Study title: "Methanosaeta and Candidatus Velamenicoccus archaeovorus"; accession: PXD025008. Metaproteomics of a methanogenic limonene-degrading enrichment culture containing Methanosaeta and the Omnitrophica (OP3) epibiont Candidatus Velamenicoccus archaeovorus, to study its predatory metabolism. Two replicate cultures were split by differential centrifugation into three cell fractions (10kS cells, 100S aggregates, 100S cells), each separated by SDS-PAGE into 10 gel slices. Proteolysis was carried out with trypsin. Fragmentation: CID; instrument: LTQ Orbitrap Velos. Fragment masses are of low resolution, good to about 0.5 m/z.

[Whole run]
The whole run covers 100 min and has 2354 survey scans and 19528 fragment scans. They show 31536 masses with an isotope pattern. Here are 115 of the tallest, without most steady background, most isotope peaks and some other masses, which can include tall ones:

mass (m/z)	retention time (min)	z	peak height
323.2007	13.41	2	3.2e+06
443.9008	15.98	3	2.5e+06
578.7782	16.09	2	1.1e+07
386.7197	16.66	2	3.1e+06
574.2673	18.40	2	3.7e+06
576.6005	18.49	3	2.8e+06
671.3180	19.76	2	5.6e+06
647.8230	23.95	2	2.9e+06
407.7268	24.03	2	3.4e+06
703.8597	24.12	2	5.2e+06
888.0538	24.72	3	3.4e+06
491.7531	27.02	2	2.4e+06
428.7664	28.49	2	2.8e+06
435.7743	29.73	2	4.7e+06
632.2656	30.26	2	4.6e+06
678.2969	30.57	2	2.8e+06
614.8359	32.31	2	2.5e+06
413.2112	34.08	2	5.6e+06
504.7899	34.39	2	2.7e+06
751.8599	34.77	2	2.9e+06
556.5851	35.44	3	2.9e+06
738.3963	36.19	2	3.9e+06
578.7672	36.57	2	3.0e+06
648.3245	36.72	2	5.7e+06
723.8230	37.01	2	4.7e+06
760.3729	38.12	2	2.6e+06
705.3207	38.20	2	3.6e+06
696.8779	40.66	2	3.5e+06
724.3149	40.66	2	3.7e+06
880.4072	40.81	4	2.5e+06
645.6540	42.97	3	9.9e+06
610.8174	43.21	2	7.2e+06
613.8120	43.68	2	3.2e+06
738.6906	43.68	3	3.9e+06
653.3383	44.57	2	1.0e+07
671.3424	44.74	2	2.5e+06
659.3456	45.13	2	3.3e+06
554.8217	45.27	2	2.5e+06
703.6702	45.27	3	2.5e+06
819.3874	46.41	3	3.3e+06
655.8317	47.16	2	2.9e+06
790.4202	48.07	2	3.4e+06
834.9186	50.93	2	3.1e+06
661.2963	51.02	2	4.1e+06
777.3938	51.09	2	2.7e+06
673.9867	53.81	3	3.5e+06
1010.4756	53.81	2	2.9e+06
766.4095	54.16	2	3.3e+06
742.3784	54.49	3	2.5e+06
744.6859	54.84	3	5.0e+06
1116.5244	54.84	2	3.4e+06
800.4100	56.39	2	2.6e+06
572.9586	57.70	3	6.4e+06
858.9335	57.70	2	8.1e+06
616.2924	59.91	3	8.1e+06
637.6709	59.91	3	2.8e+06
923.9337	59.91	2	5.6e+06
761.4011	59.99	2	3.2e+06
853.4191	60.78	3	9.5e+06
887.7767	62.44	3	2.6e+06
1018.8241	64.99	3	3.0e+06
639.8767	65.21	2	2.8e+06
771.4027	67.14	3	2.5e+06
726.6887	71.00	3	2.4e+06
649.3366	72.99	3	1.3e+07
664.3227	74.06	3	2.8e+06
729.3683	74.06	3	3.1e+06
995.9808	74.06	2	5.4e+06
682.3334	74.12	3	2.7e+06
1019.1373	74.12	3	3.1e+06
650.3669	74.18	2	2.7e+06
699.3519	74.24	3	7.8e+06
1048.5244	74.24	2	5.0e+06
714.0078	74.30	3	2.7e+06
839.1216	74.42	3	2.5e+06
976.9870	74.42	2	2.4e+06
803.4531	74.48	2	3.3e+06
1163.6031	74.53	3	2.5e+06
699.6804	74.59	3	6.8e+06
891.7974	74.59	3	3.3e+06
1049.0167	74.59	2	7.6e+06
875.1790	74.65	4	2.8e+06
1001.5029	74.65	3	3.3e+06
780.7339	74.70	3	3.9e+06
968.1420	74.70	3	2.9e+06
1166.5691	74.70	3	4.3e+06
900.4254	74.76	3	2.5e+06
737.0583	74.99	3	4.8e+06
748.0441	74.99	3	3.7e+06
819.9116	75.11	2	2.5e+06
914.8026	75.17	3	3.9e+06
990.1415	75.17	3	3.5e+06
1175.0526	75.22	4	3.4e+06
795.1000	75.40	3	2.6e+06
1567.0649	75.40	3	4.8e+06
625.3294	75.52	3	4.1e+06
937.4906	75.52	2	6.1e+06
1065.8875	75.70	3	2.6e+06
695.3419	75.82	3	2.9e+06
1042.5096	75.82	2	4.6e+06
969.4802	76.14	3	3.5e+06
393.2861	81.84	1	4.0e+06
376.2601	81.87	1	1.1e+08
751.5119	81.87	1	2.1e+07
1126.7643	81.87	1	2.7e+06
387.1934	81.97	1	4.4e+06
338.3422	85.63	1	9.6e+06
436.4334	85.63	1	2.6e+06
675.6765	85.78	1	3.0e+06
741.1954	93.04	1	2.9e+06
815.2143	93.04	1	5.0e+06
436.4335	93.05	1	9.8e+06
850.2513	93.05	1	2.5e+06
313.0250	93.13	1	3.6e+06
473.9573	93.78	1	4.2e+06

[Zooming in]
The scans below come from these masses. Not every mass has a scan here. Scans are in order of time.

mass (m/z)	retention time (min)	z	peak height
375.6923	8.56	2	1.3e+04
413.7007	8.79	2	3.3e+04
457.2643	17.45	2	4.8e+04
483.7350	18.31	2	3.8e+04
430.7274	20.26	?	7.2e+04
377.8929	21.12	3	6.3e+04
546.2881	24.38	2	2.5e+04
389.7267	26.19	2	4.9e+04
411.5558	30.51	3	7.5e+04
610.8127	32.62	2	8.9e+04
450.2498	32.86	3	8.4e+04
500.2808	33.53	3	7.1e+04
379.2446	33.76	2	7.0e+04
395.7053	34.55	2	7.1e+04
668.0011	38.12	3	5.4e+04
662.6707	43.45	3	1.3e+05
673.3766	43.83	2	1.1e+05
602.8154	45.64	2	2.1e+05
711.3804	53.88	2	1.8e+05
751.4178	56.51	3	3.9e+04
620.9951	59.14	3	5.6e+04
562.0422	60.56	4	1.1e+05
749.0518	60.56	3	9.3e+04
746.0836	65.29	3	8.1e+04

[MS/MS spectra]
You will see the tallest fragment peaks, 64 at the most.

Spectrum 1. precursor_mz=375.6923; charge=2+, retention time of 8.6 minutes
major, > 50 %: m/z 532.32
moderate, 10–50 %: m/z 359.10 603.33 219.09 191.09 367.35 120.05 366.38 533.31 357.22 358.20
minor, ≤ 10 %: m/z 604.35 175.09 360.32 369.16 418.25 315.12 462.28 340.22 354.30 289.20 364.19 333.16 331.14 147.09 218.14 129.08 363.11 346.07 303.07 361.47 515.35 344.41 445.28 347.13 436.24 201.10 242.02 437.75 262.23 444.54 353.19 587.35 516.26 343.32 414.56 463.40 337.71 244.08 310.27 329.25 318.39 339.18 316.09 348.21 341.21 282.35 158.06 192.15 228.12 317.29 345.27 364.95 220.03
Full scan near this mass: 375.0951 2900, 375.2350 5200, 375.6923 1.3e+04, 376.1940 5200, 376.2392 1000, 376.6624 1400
Interpreted peaks:
| m/z | ion |
|---|---|
| 147.09 | y1+ |
| 218.14 | y2+ |
| 289.20 | y3+ |
| 418.25 | y4+ |
| 532.32 | y5+ |
| 603.33 | y6+ |
| 219.09 | b2+ |
| 333.16 | b3+ |
| 462.28 | b4+ |
| 129.08 | y1-H2O+ |
| 315.12 | b3-H2O+ |
| 445.28 | b4-NH3+ |
| 587.35 | b6-NH3+ |
| 191.09 | a2+ |
| 463.40 | b4+ 13C |
Possible sequences:
* FANEAAK (0.99)

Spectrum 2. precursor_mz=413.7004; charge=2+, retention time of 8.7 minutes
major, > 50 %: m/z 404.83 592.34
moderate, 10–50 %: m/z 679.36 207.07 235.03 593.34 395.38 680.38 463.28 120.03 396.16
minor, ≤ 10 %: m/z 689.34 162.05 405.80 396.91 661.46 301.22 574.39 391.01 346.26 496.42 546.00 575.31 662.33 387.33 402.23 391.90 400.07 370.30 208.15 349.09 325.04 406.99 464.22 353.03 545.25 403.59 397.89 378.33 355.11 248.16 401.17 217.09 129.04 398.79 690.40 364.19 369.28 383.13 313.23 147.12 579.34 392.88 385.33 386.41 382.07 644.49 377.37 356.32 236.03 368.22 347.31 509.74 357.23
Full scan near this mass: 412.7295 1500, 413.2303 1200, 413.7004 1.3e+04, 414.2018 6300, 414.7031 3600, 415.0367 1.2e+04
Interpreted peaks:
| m/z | ion |
|---|---|
| 248.16 | y2+ |
| 349.09 | y3+ |
| 463.28 | y4+ |
| 592.34 | y5+ |
| 679.36 | y6+ |
| 235.03 | b2+ |
| 574.39 | y5-H2O+ |
| 217.09 | b2-H2O+ |
| 346.26 | b3-H2O+ |
| 207.07 | a2+ |
| 404.83 | parent-H2O++ |
| 464.22 | y4+ 13C |
| 593.34 | y5+ 13C |
Possible sequences:
* FSENTTK (0.99)

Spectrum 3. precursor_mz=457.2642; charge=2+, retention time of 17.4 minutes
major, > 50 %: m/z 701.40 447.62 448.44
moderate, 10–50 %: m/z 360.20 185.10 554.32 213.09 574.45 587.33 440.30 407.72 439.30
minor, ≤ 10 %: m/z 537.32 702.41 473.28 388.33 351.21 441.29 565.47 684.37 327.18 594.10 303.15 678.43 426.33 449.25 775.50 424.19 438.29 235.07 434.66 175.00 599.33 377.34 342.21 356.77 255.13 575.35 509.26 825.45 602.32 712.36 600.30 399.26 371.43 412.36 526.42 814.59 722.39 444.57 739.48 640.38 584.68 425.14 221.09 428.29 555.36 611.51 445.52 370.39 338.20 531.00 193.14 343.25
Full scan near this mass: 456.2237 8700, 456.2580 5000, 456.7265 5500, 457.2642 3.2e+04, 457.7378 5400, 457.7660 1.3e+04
Interpreted peaks:
| m/z | ion |
|---|---|
| 303.15 | y2+ |
| 360.20 | y3+ |
| 473.28 | y4+ |
| 587.33 | y5+ |
| 701.40 | y6+ |
| 351.21 | y6++ |
| 407.72 | y7++ |
| 213.09 | b2+ |
| 327.18 | b3+ |
| 441.29 | b4+ |
| 554.32 | b5+ |
| 739.48 | b7+ |
| 342.21 | y3-H2O+ |
| 684.37 | y6-NH3+ |
| 424.19 | b4-NH3+ |
| 537.32 | b5-NH3+ |
| 722.39 | b7-NH3+ |
| 185.10 | a2+ |
| 555.36 | b5+ 13C |
| 702.41 | y6+ 13C |
Possible sequences:
* VINNLGQR (0.99)

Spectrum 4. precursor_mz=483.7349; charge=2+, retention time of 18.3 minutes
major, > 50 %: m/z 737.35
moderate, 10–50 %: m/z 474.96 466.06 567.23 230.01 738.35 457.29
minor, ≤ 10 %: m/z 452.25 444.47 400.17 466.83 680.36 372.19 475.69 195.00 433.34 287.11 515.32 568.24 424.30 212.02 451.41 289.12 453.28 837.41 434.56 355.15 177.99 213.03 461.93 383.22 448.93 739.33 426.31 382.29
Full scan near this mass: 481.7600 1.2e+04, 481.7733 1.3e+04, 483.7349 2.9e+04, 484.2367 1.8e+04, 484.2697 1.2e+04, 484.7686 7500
Interpreted peaks:
| m/z | ion |
|---|---|
| 289.12 | y2+ |
| 452.25 | y3+ |
| 567.23 | y4+ |
| 680.36 | y5+ |
| 737.35 | y6+ |
| 433.34 | y7++ |
| 230.01 | b2+ |
| 287.11 | b3+ |
| 400.17 | b4+ |
| 515.32 | b5+ |
| 424.30 | y7-H2O++ |
| 212.02 | b2-H2O+ |
| 372.19 | a4+ |
| 474.96 | parent-H2O++ |
| 453.28 | y3+ 13C |
| 568.24 | y4+ 13C |
| 738.35 | y6+ 13C |
Possible sequences:
* TQGIDYNR (0.99)

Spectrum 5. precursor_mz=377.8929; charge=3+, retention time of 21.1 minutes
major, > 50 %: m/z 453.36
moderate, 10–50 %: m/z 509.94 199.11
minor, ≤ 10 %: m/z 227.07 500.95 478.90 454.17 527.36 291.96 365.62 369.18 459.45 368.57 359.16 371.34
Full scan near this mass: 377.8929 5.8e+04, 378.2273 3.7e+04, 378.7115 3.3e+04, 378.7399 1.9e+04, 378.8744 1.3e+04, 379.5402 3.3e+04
Interpreted peaks:
| m/z | ion |
|---|---|
| 453.36 | y7++ |
| 509.94 | y8++ |
| 500.95 | y8-H2O++ |
| 199.11 | a2+ |
Possible sequences:
* IISRPIYNR (0.90)

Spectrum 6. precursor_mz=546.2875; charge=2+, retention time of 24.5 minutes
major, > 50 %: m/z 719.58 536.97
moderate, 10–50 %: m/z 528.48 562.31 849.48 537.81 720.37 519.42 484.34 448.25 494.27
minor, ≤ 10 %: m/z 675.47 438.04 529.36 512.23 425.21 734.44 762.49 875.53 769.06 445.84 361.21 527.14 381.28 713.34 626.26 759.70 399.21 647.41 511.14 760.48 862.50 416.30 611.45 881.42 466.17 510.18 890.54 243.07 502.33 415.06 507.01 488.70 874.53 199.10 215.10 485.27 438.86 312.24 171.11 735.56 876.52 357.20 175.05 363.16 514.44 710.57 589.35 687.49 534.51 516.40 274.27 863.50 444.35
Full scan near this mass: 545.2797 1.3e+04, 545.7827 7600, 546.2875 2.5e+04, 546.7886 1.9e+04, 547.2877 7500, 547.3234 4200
Interpreted peaks:
| m/z | ion |
|---|---|
| 175.05 | y1+ |
| 274.27 | y2+ |
| 361.21 | y3+ |
| 448.25 | y4+ |
| 562.31 | y5+ |
| 675.47 | y6+ |
| 762.49 | y7+ |
| 849.48 | y8+ |
| 425.21 | y8++ |
| 243.07 | b2+ |
| 312.24 | b3-H2O+ |
| 399.21 | b4-H2O+ |
| 512.23 | b5-H2O+ |
| 626.26 | b6-H2O+ |
| 713.34 | b7-H2O+ |
| 215.10 | a2+ |
| 502.33 | a5+ |
| 536.97 | parent-H2O++ |
Possible sequences:
* EISSLNSSVR (0.99)

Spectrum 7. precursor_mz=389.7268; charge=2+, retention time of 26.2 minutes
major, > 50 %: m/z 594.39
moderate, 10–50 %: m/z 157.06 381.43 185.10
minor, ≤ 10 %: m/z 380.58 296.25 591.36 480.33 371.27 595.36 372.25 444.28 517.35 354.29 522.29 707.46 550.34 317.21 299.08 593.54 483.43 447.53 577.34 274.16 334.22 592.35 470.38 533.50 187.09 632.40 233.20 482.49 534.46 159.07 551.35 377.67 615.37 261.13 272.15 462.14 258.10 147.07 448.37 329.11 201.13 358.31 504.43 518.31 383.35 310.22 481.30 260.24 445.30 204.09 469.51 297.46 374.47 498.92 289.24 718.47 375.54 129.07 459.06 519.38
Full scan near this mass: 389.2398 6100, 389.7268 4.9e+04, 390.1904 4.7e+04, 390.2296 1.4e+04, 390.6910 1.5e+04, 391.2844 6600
Interpreted peaks:
| m/z | ion |
|---|---|
| 317.21 | y3+ |
| 480.33 | y4+ |
| 594.39 | y5+ |
| 707.46 | y6+ |
| 185.10 | b2+ |
| 632.40 | b6+ |
| 577.34 | y5-NH3+ |
| 444.28 | b4-H2O+ |
| 615.37 | b6-NH3+ |
| 157.06 | a2+ |
| 380.58 | parent-H2O++ |
| 481.30 | y4+ 13C |
| 595.36 | y5+ 13C |
Possible sequences:
* ALNYGLK (0.99)

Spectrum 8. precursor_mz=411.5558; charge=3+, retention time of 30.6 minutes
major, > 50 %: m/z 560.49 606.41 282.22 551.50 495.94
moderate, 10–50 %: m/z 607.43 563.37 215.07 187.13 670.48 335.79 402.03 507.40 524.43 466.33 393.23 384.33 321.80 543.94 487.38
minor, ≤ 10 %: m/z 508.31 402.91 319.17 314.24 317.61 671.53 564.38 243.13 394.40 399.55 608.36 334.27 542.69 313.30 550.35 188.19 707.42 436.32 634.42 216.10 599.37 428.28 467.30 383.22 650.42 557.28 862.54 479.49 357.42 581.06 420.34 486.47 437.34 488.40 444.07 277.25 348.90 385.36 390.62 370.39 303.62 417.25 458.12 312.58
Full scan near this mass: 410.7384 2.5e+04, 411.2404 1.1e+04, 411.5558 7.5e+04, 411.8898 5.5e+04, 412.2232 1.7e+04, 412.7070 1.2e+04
Interpreted peaks:
| m/z | ion |
|---|---|
| 319.17 | y3+ |
| 466.33 | y4+ |
| 563.37 | y5+ |
| 282.22 | y5++ |
| 634.42 | y6+ |
| 862.54 | y8+ |
| 495.94 | y9++ |
| 560.49 | y10++ |
| 243.13 | b2+ |
| 599.37 | b5+ |
| 670.48 | b6+ |
| 335.79 | b6++ |
| 384.33 | b7++ |
| 486.47 | b9++ |
| 543.94 | b10++ |
| 215.07 | a2+ |
| 467.30 | y4+ 13C |
| 564.38 | y5+ 13C |
| 671.53 | b6+ 13C |
Possible sequences:
* IEKVEAPFGDK (0.99)

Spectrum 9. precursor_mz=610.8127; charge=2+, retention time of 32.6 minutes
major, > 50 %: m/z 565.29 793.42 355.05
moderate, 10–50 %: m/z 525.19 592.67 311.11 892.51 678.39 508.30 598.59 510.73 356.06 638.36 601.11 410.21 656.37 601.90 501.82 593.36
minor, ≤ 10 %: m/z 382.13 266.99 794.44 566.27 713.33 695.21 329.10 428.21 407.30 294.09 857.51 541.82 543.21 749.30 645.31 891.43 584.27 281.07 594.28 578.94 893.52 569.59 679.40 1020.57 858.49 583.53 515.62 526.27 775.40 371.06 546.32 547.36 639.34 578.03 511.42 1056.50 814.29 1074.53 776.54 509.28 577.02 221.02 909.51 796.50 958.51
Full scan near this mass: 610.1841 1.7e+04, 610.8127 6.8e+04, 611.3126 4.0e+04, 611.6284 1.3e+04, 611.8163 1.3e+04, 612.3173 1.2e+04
Interpreted peaks:
| m/z | ion |
|---|---|
| 294.09 | y2+ |
| 407.30 | y3+ |
| 508.30 | y4+ |
| 565.29 | y5+ |
| 678.39 | y6+ |
| 793.42 | y7+ |
| 892.51 | y8+ |
| 1020.57 | y9+ |
| 510.73 | y9++ |
| 546.32 | y10++ |
| 329.10 | b3+ |
| 428.21 | b4+ |
| 543.21 | b5+ |
| 656.37 | b6+ |
| 713.33 | b7+ |
| 814.29 | b8+ |
| 775.40 | y7-H2O+ |
| 501.82 | y9-H2O++ |
| 311.11 | b3-H2O+ |
| 410.21 | b4-H2O+ |
| 525.19 | b5-H2O+ |
| 638.36 | b6-H2O+ |
| 909.51 | b9-H2O+ |
| 1056.50 | b10-H2O+ |
| 509.28 | y4+ 13C |
| 566.27 | y5+ 13C |
| 679.40 | y6+ 13C |
| 794.44 | y7+ 13C |
| 893.52 | y8+ 13C |
Possible sequences:
* EAQVDIGTIM[+15.9949]K (0.99)

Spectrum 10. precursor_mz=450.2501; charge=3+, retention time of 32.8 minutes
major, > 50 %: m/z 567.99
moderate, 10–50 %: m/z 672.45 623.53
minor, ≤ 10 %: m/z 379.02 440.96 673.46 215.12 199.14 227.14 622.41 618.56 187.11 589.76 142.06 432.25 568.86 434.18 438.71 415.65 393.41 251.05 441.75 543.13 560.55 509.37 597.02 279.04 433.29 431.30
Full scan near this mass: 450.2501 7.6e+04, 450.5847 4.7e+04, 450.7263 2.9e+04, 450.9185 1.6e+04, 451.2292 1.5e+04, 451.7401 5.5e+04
Interpreted peaks:
| m/z | ion |
|---|---|
| 567.99 | y9++ |
| 379.02 | y9+++ |
| 618.56 | y10++ |
| 215.12 | b2+ |
| 187.11 | a2+ |
Possible sequences:
* LTPEEYEIVKK (0.50)

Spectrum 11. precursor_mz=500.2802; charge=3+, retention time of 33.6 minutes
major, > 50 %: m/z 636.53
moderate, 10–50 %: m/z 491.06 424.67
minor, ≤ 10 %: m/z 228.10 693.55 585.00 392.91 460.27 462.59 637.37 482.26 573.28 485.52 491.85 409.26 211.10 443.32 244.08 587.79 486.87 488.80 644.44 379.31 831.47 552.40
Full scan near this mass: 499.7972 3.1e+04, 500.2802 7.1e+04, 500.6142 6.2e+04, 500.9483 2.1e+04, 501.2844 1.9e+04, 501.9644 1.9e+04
Interpreted peaks:
| m/z | ion |
|---|---|
| 460.27 | y8++ |
| 636.53 | y12++ |
| 693.55 | y13++ |
| 228.10 | b2+ |
| 491.06 | b5-H2O+ |
| 424.67 | y7++ or y12+++ |
Possible sequences:
* INPALAAEEKPAFK (0.99)

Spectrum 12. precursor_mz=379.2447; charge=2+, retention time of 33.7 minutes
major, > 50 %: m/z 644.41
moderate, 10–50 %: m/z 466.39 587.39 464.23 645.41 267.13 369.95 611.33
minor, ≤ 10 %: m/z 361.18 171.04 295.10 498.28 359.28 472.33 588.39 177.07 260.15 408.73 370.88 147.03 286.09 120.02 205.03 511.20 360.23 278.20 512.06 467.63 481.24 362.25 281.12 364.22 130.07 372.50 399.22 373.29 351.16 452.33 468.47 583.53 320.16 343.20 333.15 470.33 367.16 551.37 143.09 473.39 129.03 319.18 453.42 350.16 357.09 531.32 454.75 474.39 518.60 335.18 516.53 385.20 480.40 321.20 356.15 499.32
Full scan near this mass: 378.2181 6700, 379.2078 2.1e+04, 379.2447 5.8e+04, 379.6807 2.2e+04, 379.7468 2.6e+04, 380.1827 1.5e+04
Interpreted peaks:
| m/z | ion |
|---|---|
| 147.03 | y1+ |
| 260.15 | y2+ |
| 359.28 | y3+ |
| 472.33 | y4+ |
| 587.39 | y5+ |
| 644.41 | y6+ |
| 171.04 | b2+ |
| 286.09 | b3+ |
| 498.28 | b5+ |
| 611.33 | b6+ |
| 369.95 | parent-H2O++ |
| 473.39 | y4+ 13C |
| 499.32 | b5+ 13C |
| 588.39 | y5+ 13C |
| 645.41 | y6+ 13C |
Possible sequences:
* IGDLVIK (0.99)

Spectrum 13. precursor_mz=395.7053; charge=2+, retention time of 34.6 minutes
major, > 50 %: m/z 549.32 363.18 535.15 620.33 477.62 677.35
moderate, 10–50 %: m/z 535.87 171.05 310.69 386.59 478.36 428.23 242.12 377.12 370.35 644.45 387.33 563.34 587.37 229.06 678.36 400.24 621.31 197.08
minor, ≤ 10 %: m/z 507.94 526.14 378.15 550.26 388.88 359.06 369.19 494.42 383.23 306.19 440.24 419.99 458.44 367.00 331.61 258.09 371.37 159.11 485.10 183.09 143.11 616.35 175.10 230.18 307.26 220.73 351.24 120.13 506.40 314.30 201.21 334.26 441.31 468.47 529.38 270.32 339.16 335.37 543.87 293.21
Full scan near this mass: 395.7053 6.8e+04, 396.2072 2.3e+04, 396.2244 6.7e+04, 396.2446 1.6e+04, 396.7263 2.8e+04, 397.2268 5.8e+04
Interpreted peaks:
| m/z | ion |
|---|---|
| 175.10 | y1+ |
| 306.19 | y2+ |
| 363.18 | y3+ |
| 549.32 | y4+ |
| 620.33 | y5+ |
| 310.69 | y5++ |
| 677.35 | y6+ |
| 339.16 | y6++ |
| 171.05 | b2+ |
| 242.12 | b3+ |
| 428.23 | b4+ |
| 616.35 | b6+ |
| 143.11 | a2+ |
| 400.24 | a4+ |
| 386.59 | parent-H2O++ |
| 159.11 | imm. W |
| 550.26 | y4+ 13C |
| 621.31 | y5+ 13C |
| 678.36 | y6+ 13C |
Possible sequences:
* LGAWGMR (0.99)

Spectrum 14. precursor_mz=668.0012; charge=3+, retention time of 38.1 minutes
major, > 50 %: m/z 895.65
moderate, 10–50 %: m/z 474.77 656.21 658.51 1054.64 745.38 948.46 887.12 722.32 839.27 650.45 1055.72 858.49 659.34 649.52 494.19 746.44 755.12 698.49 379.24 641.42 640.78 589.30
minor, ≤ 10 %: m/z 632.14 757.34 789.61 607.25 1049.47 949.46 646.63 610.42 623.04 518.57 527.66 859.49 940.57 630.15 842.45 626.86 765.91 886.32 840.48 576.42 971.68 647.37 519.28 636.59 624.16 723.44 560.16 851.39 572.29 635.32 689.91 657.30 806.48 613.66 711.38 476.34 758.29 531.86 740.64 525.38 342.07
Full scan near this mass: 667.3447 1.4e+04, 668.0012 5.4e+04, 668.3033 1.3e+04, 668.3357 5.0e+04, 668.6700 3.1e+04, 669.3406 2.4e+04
Interpreted peaks:
| m/z | ion |
|---|---|
| 379.24 | y3+ |
| 494.19 | y4+ |
| 607.25 | y5+ |
| 722.32 | y6+ |
| 851.39 | y7+ |
| 948.46 | y8+ |
| 474.77 | y8++ |
| 531.86 | y9++ |
| 711.38 | y12++ |
| 789.61 | y13++ |
| 839.27 | y14++ |
| 895.65 | y15++ |
| 940.57 | b8+ |
| 1054.64 | b9+ |
| 576.42 | b10++ |
| 640.78 | b11++ |
| 698.49 | b12++ |
| 755.12 | b13++ |
| 589.30 | y5-H2O+ |
| 723.44 | y6+ 13C |
| 949.46 | y8+ 13C |
| 1055.72 | b9+ 13C |
Possible sequences:
* VILVREETNPEDIDGM[+15.9949]R (0.99)

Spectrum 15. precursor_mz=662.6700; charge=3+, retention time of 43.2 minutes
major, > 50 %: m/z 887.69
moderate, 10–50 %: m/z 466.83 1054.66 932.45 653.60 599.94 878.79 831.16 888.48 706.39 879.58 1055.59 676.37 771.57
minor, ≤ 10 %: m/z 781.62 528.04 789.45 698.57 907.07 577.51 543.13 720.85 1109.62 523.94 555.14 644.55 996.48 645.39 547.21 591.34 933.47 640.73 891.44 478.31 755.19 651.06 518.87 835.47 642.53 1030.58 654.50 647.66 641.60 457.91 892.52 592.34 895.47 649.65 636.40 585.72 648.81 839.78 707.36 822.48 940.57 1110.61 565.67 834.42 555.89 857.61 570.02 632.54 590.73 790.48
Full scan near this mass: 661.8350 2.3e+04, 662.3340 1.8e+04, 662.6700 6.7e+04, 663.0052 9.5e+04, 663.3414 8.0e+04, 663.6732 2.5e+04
Relative to scan 14, this peptide measures about 15.99 Da lighter. The peaks in common include that scan's b8+, b9+ and b12++. Shifted by that mass: scan 14's y4+ to 478.31, y5+ to 591.34, y6+ to 706.39, y7+ to 835.47, y8+ to 932.45.
Interpreted peaks:
| m/z | ion |
|---|---|
| 478.31 | y4+ |
| 591.34 | y5+ |
| 706.39 | y6+ |
| 835.47 | y7+ |
| 932.45 | y8+ |
| 466.83 | y8++ |
| 523.94 | y9++ |
| 781.62 | y13++ |
| 831.16 | y14++ |
| 887.69 | y15++ |
| 940.57 | b8+ |
| 1054.66 | b9+ |
| 528.04 | b9++ |
| 698.57 | b12++ |
| 707.36 | y6+ 13C |
| 933.47 | y8+ 13C |
| 1055.59 | b9+ 13C |
Possible sequences:
* VILVREETNPEDIDGMR (0.99)

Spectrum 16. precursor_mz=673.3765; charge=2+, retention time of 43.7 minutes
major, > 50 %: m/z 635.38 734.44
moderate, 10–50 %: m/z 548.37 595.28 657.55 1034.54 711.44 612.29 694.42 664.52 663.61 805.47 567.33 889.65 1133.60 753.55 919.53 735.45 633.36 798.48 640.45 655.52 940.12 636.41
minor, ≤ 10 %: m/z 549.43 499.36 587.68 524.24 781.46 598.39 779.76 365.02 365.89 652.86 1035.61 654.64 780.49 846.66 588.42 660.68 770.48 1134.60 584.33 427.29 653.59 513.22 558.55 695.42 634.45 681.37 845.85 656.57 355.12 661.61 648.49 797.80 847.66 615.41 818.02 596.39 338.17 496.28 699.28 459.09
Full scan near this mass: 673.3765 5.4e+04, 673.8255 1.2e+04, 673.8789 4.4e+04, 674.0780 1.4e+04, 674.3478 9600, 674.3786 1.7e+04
Interpreted peaks:
| m/z | ion |
|---|---|
| 338.17 | y2+ |
| 548.37 | y4+ |
| 635.38 | y5+ |
| 734.44 | y6+ |
| 805.47 | y7+ |
| 919.53 | y8+ |
| 1034.54 | y9+ |
| 1133.60 | y10+ |
| 567.33 | y10++ |
| 427.29 | b4+ |
| 612.29 | b6+ |
| 711.44 | b7+ |
| 798.48 | b8+ |
| 524.24 | b5-NH3+ |
| 595.28 | b6-NH3+ |
| 694.42 | b7-NH3+ |
| 780.49 | b8-H2O+ |
| 781.46 | b8-NH3+ |
| 584.33 | a6+ |
| 770.48 | a8+ |
| 664.52 | parent-H2O++ |
| 549.43 | y4+ 13C |
| 596.39 | b6-NH3+ 13C |
| 636.41 | y5+ 13C |
| 695.42 | b7-NH3+ 13C |
| 735.45 | y6+ 13C |
| 1035.61 | y9+ 13C |
| 1134.60 | y10+ 13C |
Possible sequences:
* VLVDNAVSPIYR (0.99)

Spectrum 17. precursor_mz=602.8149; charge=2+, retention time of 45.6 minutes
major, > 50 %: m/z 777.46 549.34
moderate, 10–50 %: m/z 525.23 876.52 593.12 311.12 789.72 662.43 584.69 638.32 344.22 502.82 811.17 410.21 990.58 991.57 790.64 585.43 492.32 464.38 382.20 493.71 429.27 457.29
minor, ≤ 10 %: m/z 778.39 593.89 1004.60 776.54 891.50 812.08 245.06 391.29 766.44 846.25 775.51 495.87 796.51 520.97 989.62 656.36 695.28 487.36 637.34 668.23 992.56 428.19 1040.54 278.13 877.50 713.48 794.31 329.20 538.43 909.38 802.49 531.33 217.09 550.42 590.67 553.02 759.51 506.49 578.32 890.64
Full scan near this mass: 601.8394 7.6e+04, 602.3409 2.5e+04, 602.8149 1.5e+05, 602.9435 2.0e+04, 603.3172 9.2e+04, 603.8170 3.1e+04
Relative to scan 9, the neutral mass is about 16.00 Da lighter. Shared peaks include scan 9's b3+, b4+, b6+ and b7+. Moved by the same mass: scan 9's y2+ to 278.13, y3+ to 391.29, y4+ to 492.32, y5+ to 549.34, y6+ to 662.43.
Interpreted peaks:
| m/z | ion |
|---|---|
| 278.13 | y2+ |
| 391.29 | y3+ |
| 492.32 | y4+ |
| 549.34 | y5+ |
| 662.43 | y6+ |
| 777.46 | y7+ |
| 876.52 | y8+ |
| 1004.60 | y9+ |
| 502.82 | y9++ |
| 538.43 | y10++ |
| 329.20 | b3+ |
| 428.19 | b4+ |
| 656.36 | b6+ |
| 713.48 | b7+ |
| 531.33 | y5-H2O+ |
| 759.51 | y7-H2O+ |
| 311.12 | b3-H2O+ |
| 410.21 | b4-H2O+ |
| 525.23 | b5-H2O+ |
| 638.32 | b6-H2O+ |
| 695.28 | b7-H2O+ |
| 796.51 | b8-H2O+ |
| 1040.54 | b10-H2O+ |
| 550.42 | y5+ 13C |
| 778.39 | y7+ 13C |
| 877.50 | y8+ 13C |
Possible sequences:
* EAQVDIGTIMK (0.99)

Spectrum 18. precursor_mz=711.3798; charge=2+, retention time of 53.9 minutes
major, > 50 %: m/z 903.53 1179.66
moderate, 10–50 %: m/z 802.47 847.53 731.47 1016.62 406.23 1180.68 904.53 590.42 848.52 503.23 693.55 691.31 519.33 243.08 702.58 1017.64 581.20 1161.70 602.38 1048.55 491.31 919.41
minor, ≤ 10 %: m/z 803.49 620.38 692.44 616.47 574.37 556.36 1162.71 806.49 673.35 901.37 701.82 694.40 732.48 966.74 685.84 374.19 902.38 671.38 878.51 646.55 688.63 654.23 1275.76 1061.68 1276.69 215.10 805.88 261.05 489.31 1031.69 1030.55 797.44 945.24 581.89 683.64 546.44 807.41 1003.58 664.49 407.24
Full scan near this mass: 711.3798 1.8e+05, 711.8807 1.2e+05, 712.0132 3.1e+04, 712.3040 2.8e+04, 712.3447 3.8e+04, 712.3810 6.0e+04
Interpreted peaks:
| m/z | ion |
|---|---|
| 261.05 | y2+ |
| 374.19 | y3+ |
| 503.23 | y4+ |
| 616.47 | y5+ |
| 731.47 | y6+ |
| 802.47 | y7+ |
| 903.53 | y8+ |
| 1016.62 | y9+ |
| 1179.66 | y10+ |
| 590.42 | y10++ |
| 243.08 | b2+ |
| 406.23 | b3+ |
| 519.33 | b4+ |
| 620.38 | b5+ |
| 691.31 | b6+ |
| 806.49 | b7+ |
| 919.41 | b8+ |
| 1048.55 | b9+ |
| 1161.70 | b10+ |
| 1275.76 | b11+ |
| 602.38 | b5-H2O+ |
| 673.35 | b6-H2O+ |
| 1030.55 | b9-H2O+ |
| 215.10 | a2+ |
| 491.31 | a4+ |
| 702.58 | parent-H2O++ |
| 407.24 | b3+ 13C |
| 732.48 | y6+ 13C |
| 803.49 | y7+ 13C |
| 807.41 | b7+ 13C |
| 904.53 | y8+ 13C |
| 1017.64 | y9+ 13C |
| 1180.68 | y10+ 13C |
| 1276.69 | b11+ 13C |
Possible sequences:
* IEYITADLELNK (0.99)

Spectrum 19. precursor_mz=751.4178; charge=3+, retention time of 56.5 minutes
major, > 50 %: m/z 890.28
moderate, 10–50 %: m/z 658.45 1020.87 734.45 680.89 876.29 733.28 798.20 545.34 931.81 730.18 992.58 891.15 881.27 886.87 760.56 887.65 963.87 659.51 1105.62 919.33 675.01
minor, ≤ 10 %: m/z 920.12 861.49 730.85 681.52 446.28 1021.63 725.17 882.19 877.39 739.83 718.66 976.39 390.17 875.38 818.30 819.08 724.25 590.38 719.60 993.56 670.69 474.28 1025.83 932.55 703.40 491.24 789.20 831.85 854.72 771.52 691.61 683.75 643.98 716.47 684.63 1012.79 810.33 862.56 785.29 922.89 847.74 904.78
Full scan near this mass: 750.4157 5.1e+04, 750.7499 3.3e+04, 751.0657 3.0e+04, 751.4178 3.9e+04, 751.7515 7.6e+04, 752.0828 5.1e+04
Interpreted peaks:
| m/z | ion |
|---|---|
| 446.28 | y4+ |
| 545.34 | y5+ |
| 658.45 | y6+ |
| 771.52 | y7+ |
| 734.45 | y13++ |
| 890.28 | y16++ |
| 963.87 | y17++ |
| 1020.87 | y18++ |
| 680.89 | y18+++ |
| 718.66 | y19+++ |
| 474.28 | b4+ |
| 785.29 | b7+ |
| 798.20 | b14++ |
| 854.72 | b15++ |
| 992.58 | b9-H2O+ |
| 1105.62 | b10-H2O+ |
| 659.51 | y6+ 13C |
Possible sequences:
* VINM[+15.9949]PTIKPLDENILVEAAR (0.98)

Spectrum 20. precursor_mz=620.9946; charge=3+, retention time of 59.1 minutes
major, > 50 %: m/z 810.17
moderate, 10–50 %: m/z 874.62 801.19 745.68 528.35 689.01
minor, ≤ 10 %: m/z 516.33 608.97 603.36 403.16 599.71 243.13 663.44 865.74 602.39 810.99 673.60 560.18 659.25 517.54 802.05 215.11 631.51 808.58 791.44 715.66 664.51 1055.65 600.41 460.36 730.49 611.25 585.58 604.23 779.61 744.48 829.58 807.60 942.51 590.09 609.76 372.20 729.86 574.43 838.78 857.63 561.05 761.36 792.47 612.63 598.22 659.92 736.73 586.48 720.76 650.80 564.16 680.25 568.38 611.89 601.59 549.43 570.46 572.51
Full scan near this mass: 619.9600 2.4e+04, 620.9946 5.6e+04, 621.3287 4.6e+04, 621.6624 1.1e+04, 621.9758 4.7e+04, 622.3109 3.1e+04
Interpreted peaks:
| m/z | ion |
|---|---|
| 403.16 | y3+ |
| 516.33 | y4+ |
| 663.44 | y5+ |
| 791.44 | y6+ |
| 460.36 | y7++ |
| 631.51 | y10++ |
| 689.01 | y11++ |
| 745.68 | y12++ |
| 810.17 | y13++ |
| 874.62 | y14++ |
| 243.13 | b2+ |
| 599.71 | b10++ |
| 801.19 | y13-H2O++ |
| 215.11 | a2+ |
| 664.51 | y5+ 13C |
| 792.47 | y6+ 13C |
Possible sequences:
* LEELDNIDKQFLVER (0.99)

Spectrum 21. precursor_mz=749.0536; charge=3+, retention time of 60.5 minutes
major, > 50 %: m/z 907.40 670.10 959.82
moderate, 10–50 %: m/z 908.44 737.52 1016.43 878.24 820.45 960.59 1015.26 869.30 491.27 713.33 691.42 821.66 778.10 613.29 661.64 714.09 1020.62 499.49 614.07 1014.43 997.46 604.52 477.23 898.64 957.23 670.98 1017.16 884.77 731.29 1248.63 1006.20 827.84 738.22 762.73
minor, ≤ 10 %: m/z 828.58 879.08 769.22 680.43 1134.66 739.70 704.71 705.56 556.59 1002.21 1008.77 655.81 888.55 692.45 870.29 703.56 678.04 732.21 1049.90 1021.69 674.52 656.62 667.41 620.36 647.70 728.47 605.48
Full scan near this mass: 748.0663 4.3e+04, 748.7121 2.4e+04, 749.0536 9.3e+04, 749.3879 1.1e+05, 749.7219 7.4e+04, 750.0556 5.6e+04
Interpreted peaks:
| m/z | ion |
|---|---|
| 491.27 | y5+ |
| 691.42 | y7+ |
| 820.45 | y8+ |
| 907.40 | y9+ |
| 1020.62 | y10+ |
| 1134.66 | y11+ |
| 1248.63 | y12+ |
| 1008.77 | y19++ |
| 680.43 | b6+ |
| 898.64 | b8+ |
| 997.46 | b9+ |
| 499.49 | b9++ |
| 556.59 | b10++ |
| 613.29 | b11++ |
| 670.10 | b12++ |
| 713.33 | b13++ |
| 778.10 | b14++ |
| 878.24 | b16++ |
| 957.23 | b18++ |
| 1014.43 | b19++ |
| 604.52 | y6+ or b11-H2O++ |
| 692.45 | y7+ 13C |
| 908.44 | y9+ 13C |
| 1021.69 | y10+ 13C |
Possible sequences:
* TKHDVVAFVNNLSESLGTDAK (0.99)

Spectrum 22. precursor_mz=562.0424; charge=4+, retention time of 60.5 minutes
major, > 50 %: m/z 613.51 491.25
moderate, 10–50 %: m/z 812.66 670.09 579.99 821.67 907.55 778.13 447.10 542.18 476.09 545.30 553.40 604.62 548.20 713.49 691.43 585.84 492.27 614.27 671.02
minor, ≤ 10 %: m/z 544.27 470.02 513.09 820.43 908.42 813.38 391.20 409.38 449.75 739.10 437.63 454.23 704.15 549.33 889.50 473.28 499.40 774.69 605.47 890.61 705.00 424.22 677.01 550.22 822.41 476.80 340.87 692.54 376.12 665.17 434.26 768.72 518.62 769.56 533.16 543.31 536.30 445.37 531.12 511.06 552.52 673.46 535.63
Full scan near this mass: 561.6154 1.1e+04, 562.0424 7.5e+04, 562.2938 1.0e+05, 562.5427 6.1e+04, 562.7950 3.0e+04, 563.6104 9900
Same neutral mass as scan 21, at another charge and at about the same time. Recurring here: that scan's b11++, b12++, b13++, b14++, y5+, y7+, y8+ and y9+.
Interpreted peaks:
| m/z | ion |
|---|---|
| 434.26 | y4+ |
| 491.25 | y5+ |
| 691.43 | y7+ |
| 820.43 | y8+ |
| 907.55 | y9+ |
| 613.51 | b11++ |
| 670.09 | b12++ |
| 447.10 | b12+++ |
| 713.49 | b13++ |
| 476.09 | b13+++ |
| 778.13 | b14++ |
| 821.67 | b15++ |
| 585.84 | b16+++ |
| 473.28 | y5-H2O+ |
| 673.46 | y7-H2O+ |
| 889.50 | y9-H2O+ |
| 812.66 | b15-H2O++ |
| 553.40 | a5+ |
| 492.27 | y5+ 13C |
| 692.54 | y7+ 13C |
| 908.42 | y9+ 13C |
Possible sequences:
* TKHDVVAFVNNLSESLGTDAK (0.99)

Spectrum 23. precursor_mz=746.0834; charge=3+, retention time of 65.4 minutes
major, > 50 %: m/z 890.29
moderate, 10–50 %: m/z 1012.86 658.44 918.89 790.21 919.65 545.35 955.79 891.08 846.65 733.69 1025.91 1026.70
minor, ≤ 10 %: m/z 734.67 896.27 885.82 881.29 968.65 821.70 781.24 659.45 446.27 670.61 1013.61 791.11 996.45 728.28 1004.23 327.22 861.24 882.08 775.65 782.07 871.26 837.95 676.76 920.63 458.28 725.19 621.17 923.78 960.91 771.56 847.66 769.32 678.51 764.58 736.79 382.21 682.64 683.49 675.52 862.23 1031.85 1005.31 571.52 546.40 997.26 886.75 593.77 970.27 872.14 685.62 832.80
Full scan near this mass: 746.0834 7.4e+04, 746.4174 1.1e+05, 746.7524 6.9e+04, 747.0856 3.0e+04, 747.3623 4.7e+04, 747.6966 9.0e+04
Compared with scan 19, this peptide measures about 16.00 Da lighter. Shared peaks include that scan's y4+, y5+, y6+, y7+ and y16++. Moved by the same mass, divided by the ion's charge: scan 19's b4+ to 458.28, b7+ to 769.32, b14++ to 790.21, b15++ to 846.65, y17++ to 955.79.
Interpreted peaks:
| m/z | ion |
|---|---|
| 446.27 | y4+ |
| 545.35 | y5+ |
| 658.44 | y6+ |
| 771.56 | y7+ |
| 890.29 | y16++ |
| 955.79 | y17++ |
| 1012.86 | y18++ |
| 327.22 | b3+ |
| 458.28 | b4+ |
| 769.32 | b7+ |
| 733.69 | b13++ |
| 790.21 | b14++ |
| 846.65 | b15++ |
| 896.27 | b16++ |
| 546.40 | y5+ 13C |
| 659.45 | y6+ 13C |
Possible sequences:
* VINMPTIKPLDENILVEAAR (0.99)

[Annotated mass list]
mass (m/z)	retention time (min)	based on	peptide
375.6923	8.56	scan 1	FANEAAK
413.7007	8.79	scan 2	FSENTTK
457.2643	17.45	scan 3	VINNLGQR
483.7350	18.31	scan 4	TQGIDYNR
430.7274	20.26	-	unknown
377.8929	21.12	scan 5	IISRPIYNR
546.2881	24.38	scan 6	EISSLNSSVR
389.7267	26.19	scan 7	ALNYGLK
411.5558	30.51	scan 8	IEKVEAPFGDK
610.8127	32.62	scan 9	EAQVDIGTIM[+15.9949]K
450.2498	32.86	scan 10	LTPEEYEIVKK (uncertain)
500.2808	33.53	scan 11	INPALAAEEKPAFK
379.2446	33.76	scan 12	IGDLVIK
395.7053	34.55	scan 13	LGAWGMR
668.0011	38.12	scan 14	VILVREETNPEDIDGM[+15.9949]R
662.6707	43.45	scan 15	VILVREETNPEDIDGMR
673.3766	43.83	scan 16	VLVDNAVSPIYR
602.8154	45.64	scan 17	EAQVDIGTIMK
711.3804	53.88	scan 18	IEYITADLELNK
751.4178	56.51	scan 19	VINM[+15.9949]PTIKPLDENILVEAAR
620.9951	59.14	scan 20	LEELDNIDKQFLVER
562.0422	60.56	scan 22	TKHDVVAFVNNLSESLGTDAK
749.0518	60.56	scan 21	TKHDVVAFVNNLSESLGTDAK
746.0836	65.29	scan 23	VINMPTIKPLDENILVEAAR